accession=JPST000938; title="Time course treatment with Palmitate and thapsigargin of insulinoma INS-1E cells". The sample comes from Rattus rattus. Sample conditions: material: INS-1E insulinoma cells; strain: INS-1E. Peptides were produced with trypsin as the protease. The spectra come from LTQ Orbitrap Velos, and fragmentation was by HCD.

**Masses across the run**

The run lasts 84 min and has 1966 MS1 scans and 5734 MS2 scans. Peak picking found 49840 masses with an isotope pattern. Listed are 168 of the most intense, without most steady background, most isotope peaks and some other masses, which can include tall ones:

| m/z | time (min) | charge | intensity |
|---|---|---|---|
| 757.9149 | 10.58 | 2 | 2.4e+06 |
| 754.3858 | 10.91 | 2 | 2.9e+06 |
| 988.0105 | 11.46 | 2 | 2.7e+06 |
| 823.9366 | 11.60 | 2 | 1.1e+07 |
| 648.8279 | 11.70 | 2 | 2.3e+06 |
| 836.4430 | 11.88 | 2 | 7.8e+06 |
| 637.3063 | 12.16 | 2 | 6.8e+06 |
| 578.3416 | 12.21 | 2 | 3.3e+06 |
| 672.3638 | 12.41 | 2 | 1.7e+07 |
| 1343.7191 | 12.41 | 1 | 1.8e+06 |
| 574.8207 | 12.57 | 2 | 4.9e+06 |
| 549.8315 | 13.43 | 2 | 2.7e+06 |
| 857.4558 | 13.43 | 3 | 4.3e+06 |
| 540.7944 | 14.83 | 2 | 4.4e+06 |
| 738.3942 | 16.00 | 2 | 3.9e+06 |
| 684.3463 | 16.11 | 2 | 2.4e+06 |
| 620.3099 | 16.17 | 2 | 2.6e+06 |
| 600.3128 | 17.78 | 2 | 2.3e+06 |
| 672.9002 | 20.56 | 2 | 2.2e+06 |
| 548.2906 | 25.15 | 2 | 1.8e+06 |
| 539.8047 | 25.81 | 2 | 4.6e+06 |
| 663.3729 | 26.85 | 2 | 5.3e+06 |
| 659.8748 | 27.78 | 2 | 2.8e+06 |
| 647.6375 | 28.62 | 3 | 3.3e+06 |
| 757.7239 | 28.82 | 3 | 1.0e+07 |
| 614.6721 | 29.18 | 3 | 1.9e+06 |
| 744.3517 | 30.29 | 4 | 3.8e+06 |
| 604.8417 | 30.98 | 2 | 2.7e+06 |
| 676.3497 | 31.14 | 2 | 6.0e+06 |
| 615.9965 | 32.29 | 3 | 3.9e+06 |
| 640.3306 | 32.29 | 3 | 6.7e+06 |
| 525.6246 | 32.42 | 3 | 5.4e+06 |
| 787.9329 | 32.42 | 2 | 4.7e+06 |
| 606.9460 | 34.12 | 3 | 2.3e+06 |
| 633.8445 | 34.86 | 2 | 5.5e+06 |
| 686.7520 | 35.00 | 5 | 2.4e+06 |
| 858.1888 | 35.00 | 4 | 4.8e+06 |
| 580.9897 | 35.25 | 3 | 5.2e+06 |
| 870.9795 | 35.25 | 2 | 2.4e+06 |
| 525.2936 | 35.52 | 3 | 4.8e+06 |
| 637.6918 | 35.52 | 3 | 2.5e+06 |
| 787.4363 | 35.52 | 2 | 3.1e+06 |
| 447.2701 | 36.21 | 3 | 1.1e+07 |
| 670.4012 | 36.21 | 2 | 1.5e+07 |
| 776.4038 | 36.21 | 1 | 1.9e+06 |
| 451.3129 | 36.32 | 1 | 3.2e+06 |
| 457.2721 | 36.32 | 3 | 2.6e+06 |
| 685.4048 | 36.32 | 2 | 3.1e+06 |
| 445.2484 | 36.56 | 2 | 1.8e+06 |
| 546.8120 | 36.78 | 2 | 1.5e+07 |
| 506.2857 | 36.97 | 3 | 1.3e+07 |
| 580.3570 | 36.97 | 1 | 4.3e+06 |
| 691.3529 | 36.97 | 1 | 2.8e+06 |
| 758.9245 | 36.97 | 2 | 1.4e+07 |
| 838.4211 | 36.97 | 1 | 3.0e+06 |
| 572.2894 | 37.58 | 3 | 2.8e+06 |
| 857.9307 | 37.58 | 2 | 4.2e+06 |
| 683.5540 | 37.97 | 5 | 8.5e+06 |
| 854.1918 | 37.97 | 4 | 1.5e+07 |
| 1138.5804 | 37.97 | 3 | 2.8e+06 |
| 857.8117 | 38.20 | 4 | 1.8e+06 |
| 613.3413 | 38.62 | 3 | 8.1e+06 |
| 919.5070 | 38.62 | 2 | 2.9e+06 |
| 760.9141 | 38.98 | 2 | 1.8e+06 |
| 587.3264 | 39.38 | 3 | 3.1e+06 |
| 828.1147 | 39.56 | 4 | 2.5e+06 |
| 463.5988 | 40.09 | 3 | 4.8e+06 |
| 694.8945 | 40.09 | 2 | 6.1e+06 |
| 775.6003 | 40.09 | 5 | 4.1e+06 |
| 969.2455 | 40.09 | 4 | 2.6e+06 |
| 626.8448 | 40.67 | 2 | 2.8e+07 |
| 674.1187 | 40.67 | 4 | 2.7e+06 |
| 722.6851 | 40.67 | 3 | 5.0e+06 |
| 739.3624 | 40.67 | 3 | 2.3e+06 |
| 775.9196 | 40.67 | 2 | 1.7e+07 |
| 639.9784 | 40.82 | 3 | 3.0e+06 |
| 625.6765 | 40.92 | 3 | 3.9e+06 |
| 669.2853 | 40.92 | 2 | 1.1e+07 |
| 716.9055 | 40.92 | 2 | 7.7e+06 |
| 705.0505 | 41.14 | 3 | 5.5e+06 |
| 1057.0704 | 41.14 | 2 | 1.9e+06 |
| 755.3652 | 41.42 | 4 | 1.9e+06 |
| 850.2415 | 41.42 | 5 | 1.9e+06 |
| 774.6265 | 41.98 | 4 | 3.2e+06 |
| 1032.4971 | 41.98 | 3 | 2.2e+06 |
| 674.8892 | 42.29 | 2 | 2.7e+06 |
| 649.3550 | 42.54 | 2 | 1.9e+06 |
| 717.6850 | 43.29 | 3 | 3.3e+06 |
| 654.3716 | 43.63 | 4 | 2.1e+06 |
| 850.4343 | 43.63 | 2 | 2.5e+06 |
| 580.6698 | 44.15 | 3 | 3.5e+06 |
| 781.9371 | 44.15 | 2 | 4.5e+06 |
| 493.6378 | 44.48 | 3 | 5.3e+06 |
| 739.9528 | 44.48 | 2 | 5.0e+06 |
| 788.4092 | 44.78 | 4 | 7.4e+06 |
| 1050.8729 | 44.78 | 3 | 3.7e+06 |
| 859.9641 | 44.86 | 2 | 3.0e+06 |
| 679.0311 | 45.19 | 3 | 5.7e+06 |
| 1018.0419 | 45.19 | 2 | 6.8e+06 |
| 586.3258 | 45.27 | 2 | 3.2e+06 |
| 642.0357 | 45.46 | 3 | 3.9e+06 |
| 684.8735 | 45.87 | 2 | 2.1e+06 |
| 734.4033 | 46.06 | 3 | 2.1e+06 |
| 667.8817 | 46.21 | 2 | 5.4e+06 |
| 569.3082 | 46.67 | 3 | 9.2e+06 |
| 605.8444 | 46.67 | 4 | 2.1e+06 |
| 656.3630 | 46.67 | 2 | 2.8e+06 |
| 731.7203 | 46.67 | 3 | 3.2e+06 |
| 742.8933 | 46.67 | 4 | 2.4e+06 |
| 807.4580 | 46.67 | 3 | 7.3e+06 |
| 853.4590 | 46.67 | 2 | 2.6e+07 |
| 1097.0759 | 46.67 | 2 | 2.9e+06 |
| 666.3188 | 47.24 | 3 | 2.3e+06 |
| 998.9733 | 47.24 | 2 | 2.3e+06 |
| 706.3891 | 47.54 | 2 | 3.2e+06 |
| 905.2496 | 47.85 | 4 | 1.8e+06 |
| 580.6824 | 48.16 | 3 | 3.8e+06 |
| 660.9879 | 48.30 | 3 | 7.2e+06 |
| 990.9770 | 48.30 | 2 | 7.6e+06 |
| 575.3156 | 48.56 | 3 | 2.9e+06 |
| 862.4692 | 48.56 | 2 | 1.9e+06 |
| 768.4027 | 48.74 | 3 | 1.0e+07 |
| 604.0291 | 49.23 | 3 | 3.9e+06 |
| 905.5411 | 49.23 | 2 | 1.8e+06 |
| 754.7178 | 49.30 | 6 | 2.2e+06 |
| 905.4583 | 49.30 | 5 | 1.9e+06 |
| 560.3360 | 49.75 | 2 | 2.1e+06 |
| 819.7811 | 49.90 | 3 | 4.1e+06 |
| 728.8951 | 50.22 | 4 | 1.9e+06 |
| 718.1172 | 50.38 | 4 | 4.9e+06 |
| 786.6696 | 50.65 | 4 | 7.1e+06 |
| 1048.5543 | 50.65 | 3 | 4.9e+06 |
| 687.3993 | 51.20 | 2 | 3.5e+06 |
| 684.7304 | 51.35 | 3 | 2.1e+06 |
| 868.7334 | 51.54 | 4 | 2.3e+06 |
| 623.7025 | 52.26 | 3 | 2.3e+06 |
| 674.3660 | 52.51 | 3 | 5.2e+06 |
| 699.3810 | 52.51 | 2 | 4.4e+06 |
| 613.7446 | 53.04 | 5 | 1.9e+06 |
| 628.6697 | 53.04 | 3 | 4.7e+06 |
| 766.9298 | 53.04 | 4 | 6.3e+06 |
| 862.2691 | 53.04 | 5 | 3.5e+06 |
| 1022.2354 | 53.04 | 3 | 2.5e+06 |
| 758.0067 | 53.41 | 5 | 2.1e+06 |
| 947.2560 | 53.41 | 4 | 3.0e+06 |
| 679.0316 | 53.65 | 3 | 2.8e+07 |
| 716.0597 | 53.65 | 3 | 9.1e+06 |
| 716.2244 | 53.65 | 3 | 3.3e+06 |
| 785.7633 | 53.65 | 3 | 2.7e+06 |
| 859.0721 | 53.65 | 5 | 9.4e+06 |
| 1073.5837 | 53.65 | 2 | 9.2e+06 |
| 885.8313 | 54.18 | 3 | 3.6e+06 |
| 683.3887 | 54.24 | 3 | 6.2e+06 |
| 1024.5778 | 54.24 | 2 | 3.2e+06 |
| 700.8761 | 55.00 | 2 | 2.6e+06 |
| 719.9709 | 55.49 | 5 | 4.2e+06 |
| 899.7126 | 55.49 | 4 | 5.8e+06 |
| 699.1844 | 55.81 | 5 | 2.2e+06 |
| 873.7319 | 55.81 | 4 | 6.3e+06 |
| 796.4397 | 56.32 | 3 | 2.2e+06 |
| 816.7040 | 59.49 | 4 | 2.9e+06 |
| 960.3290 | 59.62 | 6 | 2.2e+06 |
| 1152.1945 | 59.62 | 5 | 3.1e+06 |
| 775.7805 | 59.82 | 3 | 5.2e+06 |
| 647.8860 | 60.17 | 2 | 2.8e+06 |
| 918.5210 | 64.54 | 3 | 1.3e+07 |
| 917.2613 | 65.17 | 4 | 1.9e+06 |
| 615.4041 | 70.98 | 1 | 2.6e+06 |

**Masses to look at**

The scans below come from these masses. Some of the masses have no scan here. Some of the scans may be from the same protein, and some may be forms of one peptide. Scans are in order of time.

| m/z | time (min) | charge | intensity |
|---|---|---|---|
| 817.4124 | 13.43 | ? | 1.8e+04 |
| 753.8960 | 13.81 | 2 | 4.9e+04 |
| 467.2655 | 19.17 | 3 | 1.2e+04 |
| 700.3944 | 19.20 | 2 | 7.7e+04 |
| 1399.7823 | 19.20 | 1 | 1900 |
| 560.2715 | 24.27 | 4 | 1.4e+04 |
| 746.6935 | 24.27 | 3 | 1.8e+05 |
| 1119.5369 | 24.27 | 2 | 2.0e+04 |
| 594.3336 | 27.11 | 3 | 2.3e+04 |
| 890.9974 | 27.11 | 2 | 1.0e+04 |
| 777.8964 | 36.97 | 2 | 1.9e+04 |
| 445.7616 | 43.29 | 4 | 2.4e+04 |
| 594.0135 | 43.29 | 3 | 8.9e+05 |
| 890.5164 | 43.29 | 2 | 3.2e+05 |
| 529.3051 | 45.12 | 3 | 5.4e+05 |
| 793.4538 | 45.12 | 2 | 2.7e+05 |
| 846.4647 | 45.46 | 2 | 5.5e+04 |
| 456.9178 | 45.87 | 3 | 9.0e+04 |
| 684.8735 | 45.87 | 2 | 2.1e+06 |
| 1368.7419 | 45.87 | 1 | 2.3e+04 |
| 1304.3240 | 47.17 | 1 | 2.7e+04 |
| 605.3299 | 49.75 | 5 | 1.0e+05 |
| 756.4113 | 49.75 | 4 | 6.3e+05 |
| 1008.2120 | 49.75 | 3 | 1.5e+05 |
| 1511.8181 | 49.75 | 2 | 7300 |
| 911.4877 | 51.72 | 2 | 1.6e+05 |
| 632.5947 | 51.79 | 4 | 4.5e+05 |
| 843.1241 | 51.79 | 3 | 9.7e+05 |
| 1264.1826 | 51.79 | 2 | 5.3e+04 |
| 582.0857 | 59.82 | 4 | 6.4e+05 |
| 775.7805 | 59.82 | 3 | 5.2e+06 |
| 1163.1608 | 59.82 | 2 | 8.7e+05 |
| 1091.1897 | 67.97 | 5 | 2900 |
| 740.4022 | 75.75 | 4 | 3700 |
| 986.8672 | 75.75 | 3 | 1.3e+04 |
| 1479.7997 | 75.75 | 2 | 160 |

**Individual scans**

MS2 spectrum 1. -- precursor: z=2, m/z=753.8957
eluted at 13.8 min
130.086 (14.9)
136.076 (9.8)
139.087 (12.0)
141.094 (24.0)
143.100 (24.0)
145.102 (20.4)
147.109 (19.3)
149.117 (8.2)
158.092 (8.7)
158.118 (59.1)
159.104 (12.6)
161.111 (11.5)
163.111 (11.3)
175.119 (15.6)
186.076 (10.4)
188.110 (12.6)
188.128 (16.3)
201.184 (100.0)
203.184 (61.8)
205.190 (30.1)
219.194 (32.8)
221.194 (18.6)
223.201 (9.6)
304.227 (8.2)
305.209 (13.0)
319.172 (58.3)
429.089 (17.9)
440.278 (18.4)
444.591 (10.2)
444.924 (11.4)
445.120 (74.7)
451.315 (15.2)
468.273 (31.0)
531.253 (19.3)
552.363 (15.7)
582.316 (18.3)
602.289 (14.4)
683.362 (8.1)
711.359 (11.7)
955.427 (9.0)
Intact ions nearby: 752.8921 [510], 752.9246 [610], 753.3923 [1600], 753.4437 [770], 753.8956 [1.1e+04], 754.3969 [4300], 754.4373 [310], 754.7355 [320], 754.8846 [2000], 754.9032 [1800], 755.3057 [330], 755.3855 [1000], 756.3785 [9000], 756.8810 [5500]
Best match: [iTRAQ8plex]-YNEEDTK[iTRAQ8plex]
Probability correct: 99%
Runners-up: none found
Peak identities:
Imm-Y 136.076
tag ion 305.209
a1 440.278
y1 451.315
b1 468.273
y2 552.363
b2 582.316
a3 683.362
b3 711.359
b5 955.427

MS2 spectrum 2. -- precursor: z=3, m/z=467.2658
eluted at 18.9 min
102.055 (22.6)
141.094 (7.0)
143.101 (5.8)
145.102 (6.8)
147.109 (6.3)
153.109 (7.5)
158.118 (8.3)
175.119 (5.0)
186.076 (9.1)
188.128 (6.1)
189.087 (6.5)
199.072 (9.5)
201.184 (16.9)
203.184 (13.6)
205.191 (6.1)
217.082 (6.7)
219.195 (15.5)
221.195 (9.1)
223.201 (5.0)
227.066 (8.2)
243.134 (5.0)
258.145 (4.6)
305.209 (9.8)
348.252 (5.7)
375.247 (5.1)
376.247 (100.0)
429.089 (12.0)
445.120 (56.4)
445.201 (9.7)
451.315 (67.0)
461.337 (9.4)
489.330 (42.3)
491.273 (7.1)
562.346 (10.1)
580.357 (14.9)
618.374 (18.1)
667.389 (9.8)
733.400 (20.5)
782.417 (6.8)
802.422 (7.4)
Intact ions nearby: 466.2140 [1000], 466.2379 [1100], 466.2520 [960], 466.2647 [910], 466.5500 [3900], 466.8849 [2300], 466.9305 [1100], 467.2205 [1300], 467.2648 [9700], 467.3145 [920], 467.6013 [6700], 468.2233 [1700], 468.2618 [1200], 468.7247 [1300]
Best match: [iTRAQ8plex]-ALEDSEK[iTRAQ8plex]
Probability correct: 99%
Runners-up: none found
Peak identities:
Imm-E 102.055
int(SE-CO) 189.087
int(SE-H2O) 199.072
int(SE) 217.082
int(LE) 243.134
tag ion 305.209
a1 348.252
b1 376.247
y1 451.315
a2 461.337
b2 489.330
y2-H2O 562.346
y2 580.357
b3 618.374
y3 667.389
b4 733.400
y4 782.417
b5-H2O 802.422

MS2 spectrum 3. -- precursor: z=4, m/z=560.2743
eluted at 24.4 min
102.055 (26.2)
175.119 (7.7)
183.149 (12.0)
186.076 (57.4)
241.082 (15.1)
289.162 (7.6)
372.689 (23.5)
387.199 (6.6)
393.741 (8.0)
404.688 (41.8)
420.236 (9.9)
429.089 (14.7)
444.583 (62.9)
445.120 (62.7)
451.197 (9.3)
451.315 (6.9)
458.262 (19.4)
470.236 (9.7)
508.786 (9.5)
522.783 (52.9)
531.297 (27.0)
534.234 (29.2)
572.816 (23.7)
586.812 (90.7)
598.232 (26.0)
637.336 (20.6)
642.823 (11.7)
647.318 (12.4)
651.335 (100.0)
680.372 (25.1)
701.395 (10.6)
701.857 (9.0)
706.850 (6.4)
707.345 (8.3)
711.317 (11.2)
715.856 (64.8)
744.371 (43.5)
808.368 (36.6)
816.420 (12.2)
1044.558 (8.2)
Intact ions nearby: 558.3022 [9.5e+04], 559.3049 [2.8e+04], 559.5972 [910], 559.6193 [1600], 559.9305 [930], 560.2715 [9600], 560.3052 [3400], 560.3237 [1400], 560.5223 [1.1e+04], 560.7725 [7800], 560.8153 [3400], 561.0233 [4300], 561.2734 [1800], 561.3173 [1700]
Best match: [iTRAQ8plex]-VRPEEEQEEPLM[Oxidation]EM[Oxidation]R
Probability correct: 99%
Runners-up: none found
Peak identities:
Imm-E 102.055
y1 175.119
y6-CH4SO++ 372.689
y3-CH4SO 387.199
b4++ 393.741
y6++ 404.688
y3 451.197
b5++ 458.262
b6++ 522.783
y4-CH4SO 534.234
b7++ 586.812
y4 598.232
b8-NH3++ 642.823
y5-CH4SO 647.318
b8++ 651.335
b9-H2O++ 706.850
b9-NH3++ 707.345
y5 711.317
b9++ 715.856
y6-CH4SO 744.371
y6 808.368
b6 1044.558

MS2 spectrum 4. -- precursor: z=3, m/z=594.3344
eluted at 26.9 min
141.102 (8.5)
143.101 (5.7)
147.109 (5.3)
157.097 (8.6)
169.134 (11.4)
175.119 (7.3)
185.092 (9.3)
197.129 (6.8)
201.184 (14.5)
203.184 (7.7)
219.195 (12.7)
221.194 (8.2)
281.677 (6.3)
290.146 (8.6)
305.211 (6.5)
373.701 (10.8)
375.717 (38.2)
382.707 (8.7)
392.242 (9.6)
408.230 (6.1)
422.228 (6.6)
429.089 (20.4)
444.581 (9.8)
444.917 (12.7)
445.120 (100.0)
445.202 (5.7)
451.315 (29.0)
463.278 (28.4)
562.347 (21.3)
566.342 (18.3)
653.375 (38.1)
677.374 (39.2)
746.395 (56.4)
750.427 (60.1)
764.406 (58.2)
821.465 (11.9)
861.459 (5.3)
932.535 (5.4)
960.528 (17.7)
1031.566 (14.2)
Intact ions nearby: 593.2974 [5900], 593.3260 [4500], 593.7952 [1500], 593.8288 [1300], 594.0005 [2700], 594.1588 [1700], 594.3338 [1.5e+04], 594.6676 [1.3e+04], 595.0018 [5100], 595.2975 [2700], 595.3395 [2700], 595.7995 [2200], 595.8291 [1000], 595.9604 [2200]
Best match: [iTRAQ8plex]-SAVDSPVAPSDK[iTRAQ8plex]
Probability correct: 99%
Runners-up: none found
Peak identities:
int(SP-CO) 157.097
int(PV-CO) 169.134
int(SP) 185.092
int(PV) 197.129
tag ion 305.211
y4++ 375.717
b1 392.242
y1 451.315
b2 463.278
b3 562.347
y2 566.342
y3 653.375
b4 677.374
b5-H2O 746.395
y4 750.427
b5 764.406
y5 821.465
b6 861.459
a7 932.535
b7 960.528
b8 1031.566

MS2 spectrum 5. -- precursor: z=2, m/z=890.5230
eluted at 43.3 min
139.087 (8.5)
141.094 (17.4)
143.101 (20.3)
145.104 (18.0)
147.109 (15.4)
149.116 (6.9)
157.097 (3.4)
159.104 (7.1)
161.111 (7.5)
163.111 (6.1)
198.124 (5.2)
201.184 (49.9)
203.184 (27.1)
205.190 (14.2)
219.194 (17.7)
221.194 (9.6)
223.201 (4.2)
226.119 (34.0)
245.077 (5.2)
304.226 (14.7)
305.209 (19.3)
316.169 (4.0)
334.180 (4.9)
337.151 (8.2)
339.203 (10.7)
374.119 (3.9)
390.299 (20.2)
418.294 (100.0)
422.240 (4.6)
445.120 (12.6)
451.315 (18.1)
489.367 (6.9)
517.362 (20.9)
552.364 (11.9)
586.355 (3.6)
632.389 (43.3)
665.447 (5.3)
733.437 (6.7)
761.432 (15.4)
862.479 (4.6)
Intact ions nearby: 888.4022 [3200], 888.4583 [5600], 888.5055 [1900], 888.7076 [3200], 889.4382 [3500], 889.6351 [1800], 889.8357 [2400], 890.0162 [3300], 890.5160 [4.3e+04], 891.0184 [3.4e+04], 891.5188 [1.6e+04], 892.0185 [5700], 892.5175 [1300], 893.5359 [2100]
Best match: [iTRAQ8plex]-LVDEEPQLTK[iTRAQ8plex]
Probability correct: 90%
Runners-up: none found
Peak identities:
tag ion 305.209
int(PQL) 339.203
int(DEE) 374.119
a1 390.299
b1 418.294
y1 451.315
a2 489.367
b2 517.362
y2 552.364
b3 632.389
y3 665.447
a4 733.437
b4 761.432

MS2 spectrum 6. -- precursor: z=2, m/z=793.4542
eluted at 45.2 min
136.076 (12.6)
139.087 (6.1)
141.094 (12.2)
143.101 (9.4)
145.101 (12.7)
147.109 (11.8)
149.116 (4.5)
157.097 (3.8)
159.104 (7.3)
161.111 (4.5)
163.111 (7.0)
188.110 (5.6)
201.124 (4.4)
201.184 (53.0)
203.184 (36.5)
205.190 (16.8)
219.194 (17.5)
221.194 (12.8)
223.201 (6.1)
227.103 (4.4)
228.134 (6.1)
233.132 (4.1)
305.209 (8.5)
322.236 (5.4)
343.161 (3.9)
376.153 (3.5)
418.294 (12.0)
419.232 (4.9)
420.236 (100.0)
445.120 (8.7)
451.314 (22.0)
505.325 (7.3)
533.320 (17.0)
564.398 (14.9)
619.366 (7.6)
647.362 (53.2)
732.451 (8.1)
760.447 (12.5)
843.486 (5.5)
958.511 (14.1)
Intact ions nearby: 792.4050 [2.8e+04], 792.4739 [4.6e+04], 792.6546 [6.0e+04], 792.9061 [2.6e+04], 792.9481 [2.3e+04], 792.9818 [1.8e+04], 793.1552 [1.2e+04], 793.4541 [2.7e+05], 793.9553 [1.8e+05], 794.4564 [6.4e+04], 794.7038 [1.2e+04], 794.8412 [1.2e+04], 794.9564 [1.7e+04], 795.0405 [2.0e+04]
Best match: [iTRAQ8plex]-DLNLM[Oxidation]DIK[iTRAQ8plex]
Probability correct: 99%
Runners-up: none found
Peak identities:
int(LN) 228.134
tag ion 305.209
int(LM[Oxidation]D) 376.153
b1 420.236
y1 451.314
a2 505.325
b2 533.320
y2 564.398
a3 619.366
b3 647.362
a4 732.451
b4 760.447
b5-CH4SO 843.486
b6-CH4SO 958.511

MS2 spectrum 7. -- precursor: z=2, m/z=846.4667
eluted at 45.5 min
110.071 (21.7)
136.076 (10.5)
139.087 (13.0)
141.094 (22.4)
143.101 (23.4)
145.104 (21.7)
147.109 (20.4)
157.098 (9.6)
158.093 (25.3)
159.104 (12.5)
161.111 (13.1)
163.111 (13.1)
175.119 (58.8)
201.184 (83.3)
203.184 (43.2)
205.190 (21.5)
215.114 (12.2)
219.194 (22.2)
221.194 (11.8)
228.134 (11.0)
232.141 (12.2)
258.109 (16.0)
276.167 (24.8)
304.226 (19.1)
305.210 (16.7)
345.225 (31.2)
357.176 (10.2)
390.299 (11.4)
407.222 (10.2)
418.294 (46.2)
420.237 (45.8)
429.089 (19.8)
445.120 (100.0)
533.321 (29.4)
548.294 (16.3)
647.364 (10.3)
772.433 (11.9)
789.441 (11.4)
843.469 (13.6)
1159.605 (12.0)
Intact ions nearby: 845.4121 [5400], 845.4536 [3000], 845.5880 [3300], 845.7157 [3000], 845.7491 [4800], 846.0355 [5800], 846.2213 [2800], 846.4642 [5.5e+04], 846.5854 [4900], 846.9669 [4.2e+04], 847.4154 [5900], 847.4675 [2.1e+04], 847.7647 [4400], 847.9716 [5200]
Best match: [iTRAQ8plex]-LDNTTAAVQELGR
Probability correct: 99%
Runners-up: none found
Peak identities:
y1-NH3 158.093
y1 175.119
y2-NH3 215.114
y2 232.141
tag ion 305.210
y3 345.225
int(VQE) 357.176
a1 390.299
b1 418.294
b2 533.321
b3 647.364
y7 772.433
y8 843.469
y11 1159.605

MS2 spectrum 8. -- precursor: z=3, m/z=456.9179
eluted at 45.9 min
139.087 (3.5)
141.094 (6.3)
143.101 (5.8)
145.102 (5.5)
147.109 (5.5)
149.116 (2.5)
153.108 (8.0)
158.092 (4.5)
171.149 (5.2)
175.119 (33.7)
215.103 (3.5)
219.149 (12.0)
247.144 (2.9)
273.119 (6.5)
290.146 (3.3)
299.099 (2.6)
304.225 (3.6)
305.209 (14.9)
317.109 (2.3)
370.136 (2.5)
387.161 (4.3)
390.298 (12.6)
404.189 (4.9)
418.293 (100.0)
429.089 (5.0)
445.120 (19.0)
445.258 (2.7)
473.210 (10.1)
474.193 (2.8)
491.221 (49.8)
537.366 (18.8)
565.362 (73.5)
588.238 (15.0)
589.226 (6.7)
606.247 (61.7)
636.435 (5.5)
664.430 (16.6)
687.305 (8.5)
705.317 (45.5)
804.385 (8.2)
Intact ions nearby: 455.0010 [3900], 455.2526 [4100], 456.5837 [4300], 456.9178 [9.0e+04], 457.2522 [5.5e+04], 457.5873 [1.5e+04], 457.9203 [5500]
Best match: [iTRAQ8plex]-IFTNPTTDR
Probability correct: 99%
Runners-up: none found
Peak identities:
y1-NH3 158.092
y1 175.119
y2-NH3 273.119
y2 290.146
tag ion 305.209
a1 390.298
b1 418.293
a2 537.366
b2 565.362
y7 804.385

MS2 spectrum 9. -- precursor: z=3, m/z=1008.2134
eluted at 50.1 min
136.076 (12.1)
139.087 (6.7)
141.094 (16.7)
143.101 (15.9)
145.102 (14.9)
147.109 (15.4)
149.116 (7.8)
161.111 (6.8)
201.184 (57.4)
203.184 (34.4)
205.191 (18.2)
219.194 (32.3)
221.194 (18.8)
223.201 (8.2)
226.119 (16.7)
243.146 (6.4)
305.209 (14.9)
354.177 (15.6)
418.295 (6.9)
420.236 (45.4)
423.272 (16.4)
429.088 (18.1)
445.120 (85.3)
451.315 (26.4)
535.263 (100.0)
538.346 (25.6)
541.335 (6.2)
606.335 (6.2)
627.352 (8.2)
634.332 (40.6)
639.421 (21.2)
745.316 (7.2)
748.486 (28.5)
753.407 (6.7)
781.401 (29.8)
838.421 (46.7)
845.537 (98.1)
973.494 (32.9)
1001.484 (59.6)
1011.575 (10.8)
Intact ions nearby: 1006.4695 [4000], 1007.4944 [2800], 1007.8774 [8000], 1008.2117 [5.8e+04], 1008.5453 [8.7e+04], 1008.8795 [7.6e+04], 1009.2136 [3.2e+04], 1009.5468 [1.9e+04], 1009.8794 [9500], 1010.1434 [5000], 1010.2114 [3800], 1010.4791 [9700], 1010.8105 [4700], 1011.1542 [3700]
Best match: [iTRAQ8plex]-DDVFGYPQQFEDK[iTRAQ8plex]PPLSK[iTRAQ8plex]
Probability correct: 99%
Runners-up: none found
Peak identities:
Imm-Y 136.076
int(PQ) 226.119
tag ion 305.209
int(PQQ) 354.177
b1 420.236
y5++ 423.272
y1 451.315
b2 535.263
y2 538.346
a3 606.335
b3 634.332
y6++ 639.421
int(PQQFED) 745.316
y4 748.486
a4 753.407
b4 781.401
b5 838.421
y5 845.537
a6 973.494
b6 1001.484
y12++ 1011.575

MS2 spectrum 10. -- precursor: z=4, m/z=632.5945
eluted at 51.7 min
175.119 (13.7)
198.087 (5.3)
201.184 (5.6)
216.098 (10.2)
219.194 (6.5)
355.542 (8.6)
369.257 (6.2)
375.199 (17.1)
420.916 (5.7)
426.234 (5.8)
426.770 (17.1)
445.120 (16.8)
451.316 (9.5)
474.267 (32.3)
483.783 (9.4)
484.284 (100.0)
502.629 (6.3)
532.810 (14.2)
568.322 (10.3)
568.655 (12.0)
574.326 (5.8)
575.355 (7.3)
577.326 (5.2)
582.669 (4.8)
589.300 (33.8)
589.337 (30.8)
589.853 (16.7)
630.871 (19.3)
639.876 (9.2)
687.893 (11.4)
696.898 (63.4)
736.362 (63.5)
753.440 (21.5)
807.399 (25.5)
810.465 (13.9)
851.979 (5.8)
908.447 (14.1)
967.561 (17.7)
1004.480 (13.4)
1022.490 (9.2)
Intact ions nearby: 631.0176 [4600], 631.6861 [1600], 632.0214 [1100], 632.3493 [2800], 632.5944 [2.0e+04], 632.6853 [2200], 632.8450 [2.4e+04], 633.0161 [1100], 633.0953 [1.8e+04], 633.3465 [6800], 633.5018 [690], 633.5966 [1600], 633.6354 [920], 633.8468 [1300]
Best match: [iTRAQ8plex]-K[iTRAQ8plex]DDPLTNLNTAFDVAER
Probability correct: 99%
Runners-up: none found
Peak identities:
y1 175.119
int(TN-H2O) 198.087
int(TN) 216.098
b1++ 369.257
y3 375.199
int(PLTN) 426.234
b2++ 426.770
y4 474.267
b3++ 484.284
b4++ 532.810
y5 589.300
b6-H2O++ 630.871
b6++ 639.876
b7-H2O++ 687.893
b7++ 696.898
y6 736.362
b8++ 753.440
y7 807.399
b9++ 810.465
b10-H2O++ 851.979
y8 908.447
b3 967.561
y9-H2O 1004.480
y9 1022.490

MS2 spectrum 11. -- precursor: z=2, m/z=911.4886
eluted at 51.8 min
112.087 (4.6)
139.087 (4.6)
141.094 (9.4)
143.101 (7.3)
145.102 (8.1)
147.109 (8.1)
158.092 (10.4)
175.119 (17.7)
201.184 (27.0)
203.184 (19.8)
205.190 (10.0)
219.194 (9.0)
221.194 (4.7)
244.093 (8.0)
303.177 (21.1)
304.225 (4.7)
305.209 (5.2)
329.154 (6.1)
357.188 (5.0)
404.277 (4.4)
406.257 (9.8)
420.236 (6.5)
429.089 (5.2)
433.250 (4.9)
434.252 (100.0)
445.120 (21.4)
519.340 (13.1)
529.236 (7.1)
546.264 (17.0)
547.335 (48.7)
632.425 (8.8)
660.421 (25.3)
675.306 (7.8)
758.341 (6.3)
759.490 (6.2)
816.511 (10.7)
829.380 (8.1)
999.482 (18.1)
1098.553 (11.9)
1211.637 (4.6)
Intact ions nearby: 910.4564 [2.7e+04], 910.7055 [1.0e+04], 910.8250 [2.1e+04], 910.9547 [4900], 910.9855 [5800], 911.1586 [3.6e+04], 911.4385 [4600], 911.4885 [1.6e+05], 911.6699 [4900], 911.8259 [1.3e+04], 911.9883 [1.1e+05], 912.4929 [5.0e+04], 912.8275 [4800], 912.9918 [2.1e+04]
Best match: [iTRAQ8plex]-ELLVGLAM[Oxidation]ENEAGR
Probability correct: 99%
Runners-up: none found
Peak identities:
Imm-R-NH3 112.087
y1-NH3 158.092
y1 175.119
int(EN) 244.093
y3 303.177
tag ion 305.209
a1 406.257
b1 434.252
a2 519.340
y5-NH3 529.236
y5 546.264
b2 547.335
a3 632.425
b3 660.421
y6 675.306
y7-CH4SO 758.341
b4 759.490
b5 816.511
y8-CH4SO 829.380
y10-CH4SO 999.482
y11-CH4SO 1098.553
y12-CH4SO 1211.637

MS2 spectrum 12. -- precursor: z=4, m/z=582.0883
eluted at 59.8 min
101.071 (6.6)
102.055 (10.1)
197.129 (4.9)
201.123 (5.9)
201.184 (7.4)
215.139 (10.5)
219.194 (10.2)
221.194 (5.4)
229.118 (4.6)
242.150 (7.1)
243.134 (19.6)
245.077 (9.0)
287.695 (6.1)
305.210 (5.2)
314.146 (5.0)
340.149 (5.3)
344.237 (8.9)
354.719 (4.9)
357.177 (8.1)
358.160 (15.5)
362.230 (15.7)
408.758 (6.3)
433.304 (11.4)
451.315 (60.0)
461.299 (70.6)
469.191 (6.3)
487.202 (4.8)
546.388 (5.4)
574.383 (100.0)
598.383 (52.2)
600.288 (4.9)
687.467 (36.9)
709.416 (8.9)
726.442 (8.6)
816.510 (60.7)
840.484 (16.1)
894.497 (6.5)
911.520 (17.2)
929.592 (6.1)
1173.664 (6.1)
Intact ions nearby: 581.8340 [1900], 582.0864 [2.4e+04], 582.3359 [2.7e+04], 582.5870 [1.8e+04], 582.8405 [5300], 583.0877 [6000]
Best match: [iTRAQ8plex]-GVLLEIEDLQANQFK[iTRAQ8plex]
Probability correct: 99%
Runners-up: none found
Peak identities:
Imm-Q 101.071
Imm-E 102.055
int(DL-CO) 201.123
int(LE-CO) 215.139
int(DL) 229.118
int(LQ) 242.150
int(LE) 243.134
int(ED) 245.077
tag ion 305.210
int(QAN) 314.146
int(IED-H2O) 340.149
int(DLQ) 357.177
int(IED) 358.160
b1 362.230
a2 433.304
y1 451.315
b2 461.299
int(EIED) 487.202
a3 546.388
b3 574.383
y2 598.383
b4 687.467
y3-NH3 709.416
y3 726.442
b5 816.510
y4 840.484
y5-NH3 894.497
y5 911.520
b6 929.592
b8 1173.664

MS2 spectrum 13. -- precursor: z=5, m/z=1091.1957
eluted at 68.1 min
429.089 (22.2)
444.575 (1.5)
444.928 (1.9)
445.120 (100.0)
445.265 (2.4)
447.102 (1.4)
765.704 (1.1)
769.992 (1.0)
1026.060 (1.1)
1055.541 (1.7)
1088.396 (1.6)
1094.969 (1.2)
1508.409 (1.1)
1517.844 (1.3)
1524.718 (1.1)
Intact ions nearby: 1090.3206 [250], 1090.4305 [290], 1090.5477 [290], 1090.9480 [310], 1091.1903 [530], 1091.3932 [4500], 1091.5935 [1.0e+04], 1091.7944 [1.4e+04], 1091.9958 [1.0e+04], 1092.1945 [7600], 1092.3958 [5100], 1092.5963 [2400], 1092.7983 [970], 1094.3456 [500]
Best match: no reliable match

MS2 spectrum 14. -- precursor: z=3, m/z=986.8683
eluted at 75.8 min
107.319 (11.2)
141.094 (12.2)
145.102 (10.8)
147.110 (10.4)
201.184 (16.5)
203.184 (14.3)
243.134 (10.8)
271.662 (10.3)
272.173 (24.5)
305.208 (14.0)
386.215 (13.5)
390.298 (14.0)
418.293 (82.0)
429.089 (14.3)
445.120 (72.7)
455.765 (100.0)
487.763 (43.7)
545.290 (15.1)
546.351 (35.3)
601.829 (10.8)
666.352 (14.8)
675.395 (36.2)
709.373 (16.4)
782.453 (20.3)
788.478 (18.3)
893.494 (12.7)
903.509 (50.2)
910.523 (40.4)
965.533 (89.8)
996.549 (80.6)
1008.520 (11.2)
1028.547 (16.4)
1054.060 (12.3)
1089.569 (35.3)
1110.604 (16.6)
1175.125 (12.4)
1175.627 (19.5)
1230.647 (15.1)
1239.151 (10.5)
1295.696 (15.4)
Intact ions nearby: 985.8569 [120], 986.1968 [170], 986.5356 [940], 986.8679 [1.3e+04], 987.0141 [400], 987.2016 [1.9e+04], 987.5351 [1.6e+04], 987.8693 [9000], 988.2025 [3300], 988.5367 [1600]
Best match: [iTRAQ8plex]-LQELDGELEAALGLLDAIM[Oxidation]TRNPR
Probability correct: 98%
Runners-up: none found
Peak identities:
y4++ 271.662
y2 272.173
tag ion 305.208
y3 386.215
a1 390.298
b1 418.293
y8-CH4SO++ 455.765
y8++ 487.763
y9++ 545.290
b2 546.351
y10++ 601.829
b3 675.395
b4 788.478
b5 903.509
y8-CH4SO 910.523
prec-CH4SO+++ 965.533
y19-CH4SO++ 996.549
y19++ 1028.547
b7 1089.569

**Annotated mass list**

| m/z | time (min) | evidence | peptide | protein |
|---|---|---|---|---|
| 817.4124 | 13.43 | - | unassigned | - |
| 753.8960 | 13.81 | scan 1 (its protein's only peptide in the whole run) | [iTRAQ8plex]-YNEEDTK[iTRAQ8plex] | Ttf1 (rests on one peptide) |
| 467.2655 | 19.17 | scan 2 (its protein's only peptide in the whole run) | [iTRAQ8plex]-ALEDSEK[iTRAQ8plex] | Zc3h7b (rests on one peptide) |
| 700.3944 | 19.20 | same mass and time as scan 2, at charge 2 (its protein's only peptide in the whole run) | [iTRAQ8plex]-ALEDSEK[iTRAQ8plex] | Zc3h7b (rests on one peptide) |
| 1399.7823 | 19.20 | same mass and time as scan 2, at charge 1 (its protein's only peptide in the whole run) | [iTRAQ8plex]-ALEDSEK[iTRAQ8plex] | Zc3h7b (rests on one peptide) |
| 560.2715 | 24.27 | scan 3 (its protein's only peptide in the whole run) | [iTRAQ8plex]-VRPEEEQEEPLM[Oxidation]EM[Oxidation]R | Pigo (rests on one peptide) |
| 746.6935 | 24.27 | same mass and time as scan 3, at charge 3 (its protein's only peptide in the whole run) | [iTRAQ8plex]-VRPEEEQEEPLM[Oxidation]EM[Oxidation]R | Pigo (rests on one peptide) |
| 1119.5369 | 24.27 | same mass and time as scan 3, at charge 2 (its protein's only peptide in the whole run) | [iTRAQ8plex]-VRPEEEQEEPLM[Oxidation]EM[Oxidation]R | Pigo (rests on one peptide) |
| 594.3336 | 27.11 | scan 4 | [iTRAQ8plex]-SAVDSPVAPSDK[iTRAQ8plex] | Pitrm1 |
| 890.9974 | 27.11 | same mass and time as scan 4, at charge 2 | [iTRAQ8plex]-SAVDSPVAPSDK[iTRAQ8plex] | Pitrm1 |
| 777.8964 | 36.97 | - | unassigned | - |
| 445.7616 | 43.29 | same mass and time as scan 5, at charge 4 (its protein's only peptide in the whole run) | [iTRAQ8plex]-LVDEEPQLTK[iTRAQ8plex] | Abcf2 (rests on one peptide) |
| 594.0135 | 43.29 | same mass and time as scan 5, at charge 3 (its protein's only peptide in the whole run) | [iTRAQ8plex]-LVDEEPQLTK[iTRAQ8plex] | Abcf2 (rests on one peptide) |
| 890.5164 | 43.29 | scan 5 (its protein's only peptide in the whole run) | [iTRAQ8plex]-LVDEEPQLTK[iTRAQ8plex] | Abcf2 (rests on one peptide) |
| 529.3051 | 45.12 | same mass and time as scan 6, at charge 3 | [iTRAQ8plex]-DLNLM[Oxidation]DIK[iTRAQ8plex] | Iqgap1 |
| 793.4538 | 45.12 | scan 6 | [iTRAQ8plex]-DLNLM[Oxidation]DIK[iTRAQ8plex] | Iqgap1 |
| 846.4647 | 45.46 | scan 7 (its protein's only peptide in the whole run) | [iTRAQ8plex]-LDNTTAAVQELGR | Eea1 (rests on one peptide) |
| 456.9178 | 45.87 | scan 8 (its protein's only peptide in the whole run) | [iTRAQ8plex]-IFTNPTTDR | Vps13a (rests on one peptide) |
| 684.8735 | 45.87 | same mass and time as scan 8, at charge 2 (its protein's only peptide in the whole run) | [iTRAQ8plex]-IFTNPTTDR | Vps13a (rests on one peptide) |
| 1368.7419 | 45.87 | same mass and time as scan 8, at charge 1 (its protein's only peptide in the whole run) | [iTRAQ8plex]-IFTNPTTDR | Vps13a (rests on one peptide) |
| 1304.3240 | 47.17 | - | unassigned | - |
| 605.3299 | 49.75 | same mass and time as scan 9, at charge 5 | [iTRAQ8plex]-DDVFGYPQQFEDK[iTRAQ8plex]PPLSK[iTRAQ8plex] | Usp9x |
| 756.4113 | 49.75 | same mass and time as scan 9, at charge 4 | [iTRAQ8plex]-DDVFGYPQQFEDK[iTRAQ8plex]PPLSK[iTRAQ8plex] | Usp9x |
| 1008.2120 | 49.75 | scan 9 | [iTRAQ8plex]-DDVFGYPQQFEDK[iTRAQ8plex]PPLSK[iTRAQ8plex] | Usp9x |
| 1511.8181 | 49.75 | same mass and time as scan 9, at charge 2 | [iTRAQ8plex]-DDVFGYPQQFEDK[iTRAQ8plex]PPLSK[iTRAQ8plex] | Usp9x |
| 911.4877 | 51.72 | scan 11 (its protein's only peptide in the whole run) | [iTRAQ8plex]-ELLVGLAM[Oxidation]ENEAGR | Ahsa2 (rests on one peptide) |
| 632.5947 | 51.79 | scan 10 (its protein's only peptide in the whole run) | [iTRAQ8plex]-K[iTRAQ8plex]DDPLTNLNTAFDVAER | Actn1 (rests on one peptide) |
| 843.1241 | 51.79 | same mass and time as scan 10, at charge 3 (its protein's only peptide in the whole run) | [iTRAQ8plex]-K[iTRAQ8plex]DDPLTNLNTAFDVAER | Actn1 (rests on one peptide) |
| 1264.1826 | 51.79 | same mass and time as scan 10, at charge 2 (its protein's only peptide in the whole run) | [iTRAQ8plex]-K[iTRAQ8plex]DDPLTNLNTAFDVAER | Actn1 (rests on one peptide) |
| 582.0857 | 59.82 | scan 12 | [iTRAQ8plex]-GVLLEIEDLQANQFK[iTRAQ8plex] | Iqgap1 |
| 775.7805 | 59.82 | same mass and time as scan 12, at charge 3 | [iTRAQ8plex]-GVLLEIEDLQANQFK[iTRAQ8plex] | Iqgap1 |
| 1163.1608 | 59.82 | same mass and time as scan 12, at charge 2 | [iTRAQ8plex]-GVLLEIEDLQANQFK[iTRAQ8plex] | Iqgap1 |
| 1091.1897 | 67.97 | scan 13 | unassigned | - |
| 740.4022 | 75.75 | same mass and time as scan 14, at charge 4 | [iTRAQ8plex]-LQELDGELEAALGLLDAIM[Oxidation]TRNPR | Gcn1 |
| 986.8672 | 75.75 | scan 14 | [iTRAQ8plex]-LQELDGELEAALGLLDAIM[Oxidation]TRNPR | Gcn1 |
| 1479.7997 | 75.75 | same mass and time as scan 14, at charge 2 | [iTRAQ8plex]-LQELDGELEAALGLLDAIM[Oxidation]TRNPR | Gcn1 |

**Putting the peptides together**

- Scans 6 and 12: 2 peptides of IQ motif containing GTPase activating protein 1 (Iqgap1, A0A8I6AJK7, Rattus norvegicus). These scans cover residues 1028-1035 and 1691-1705 of its 1776 residues.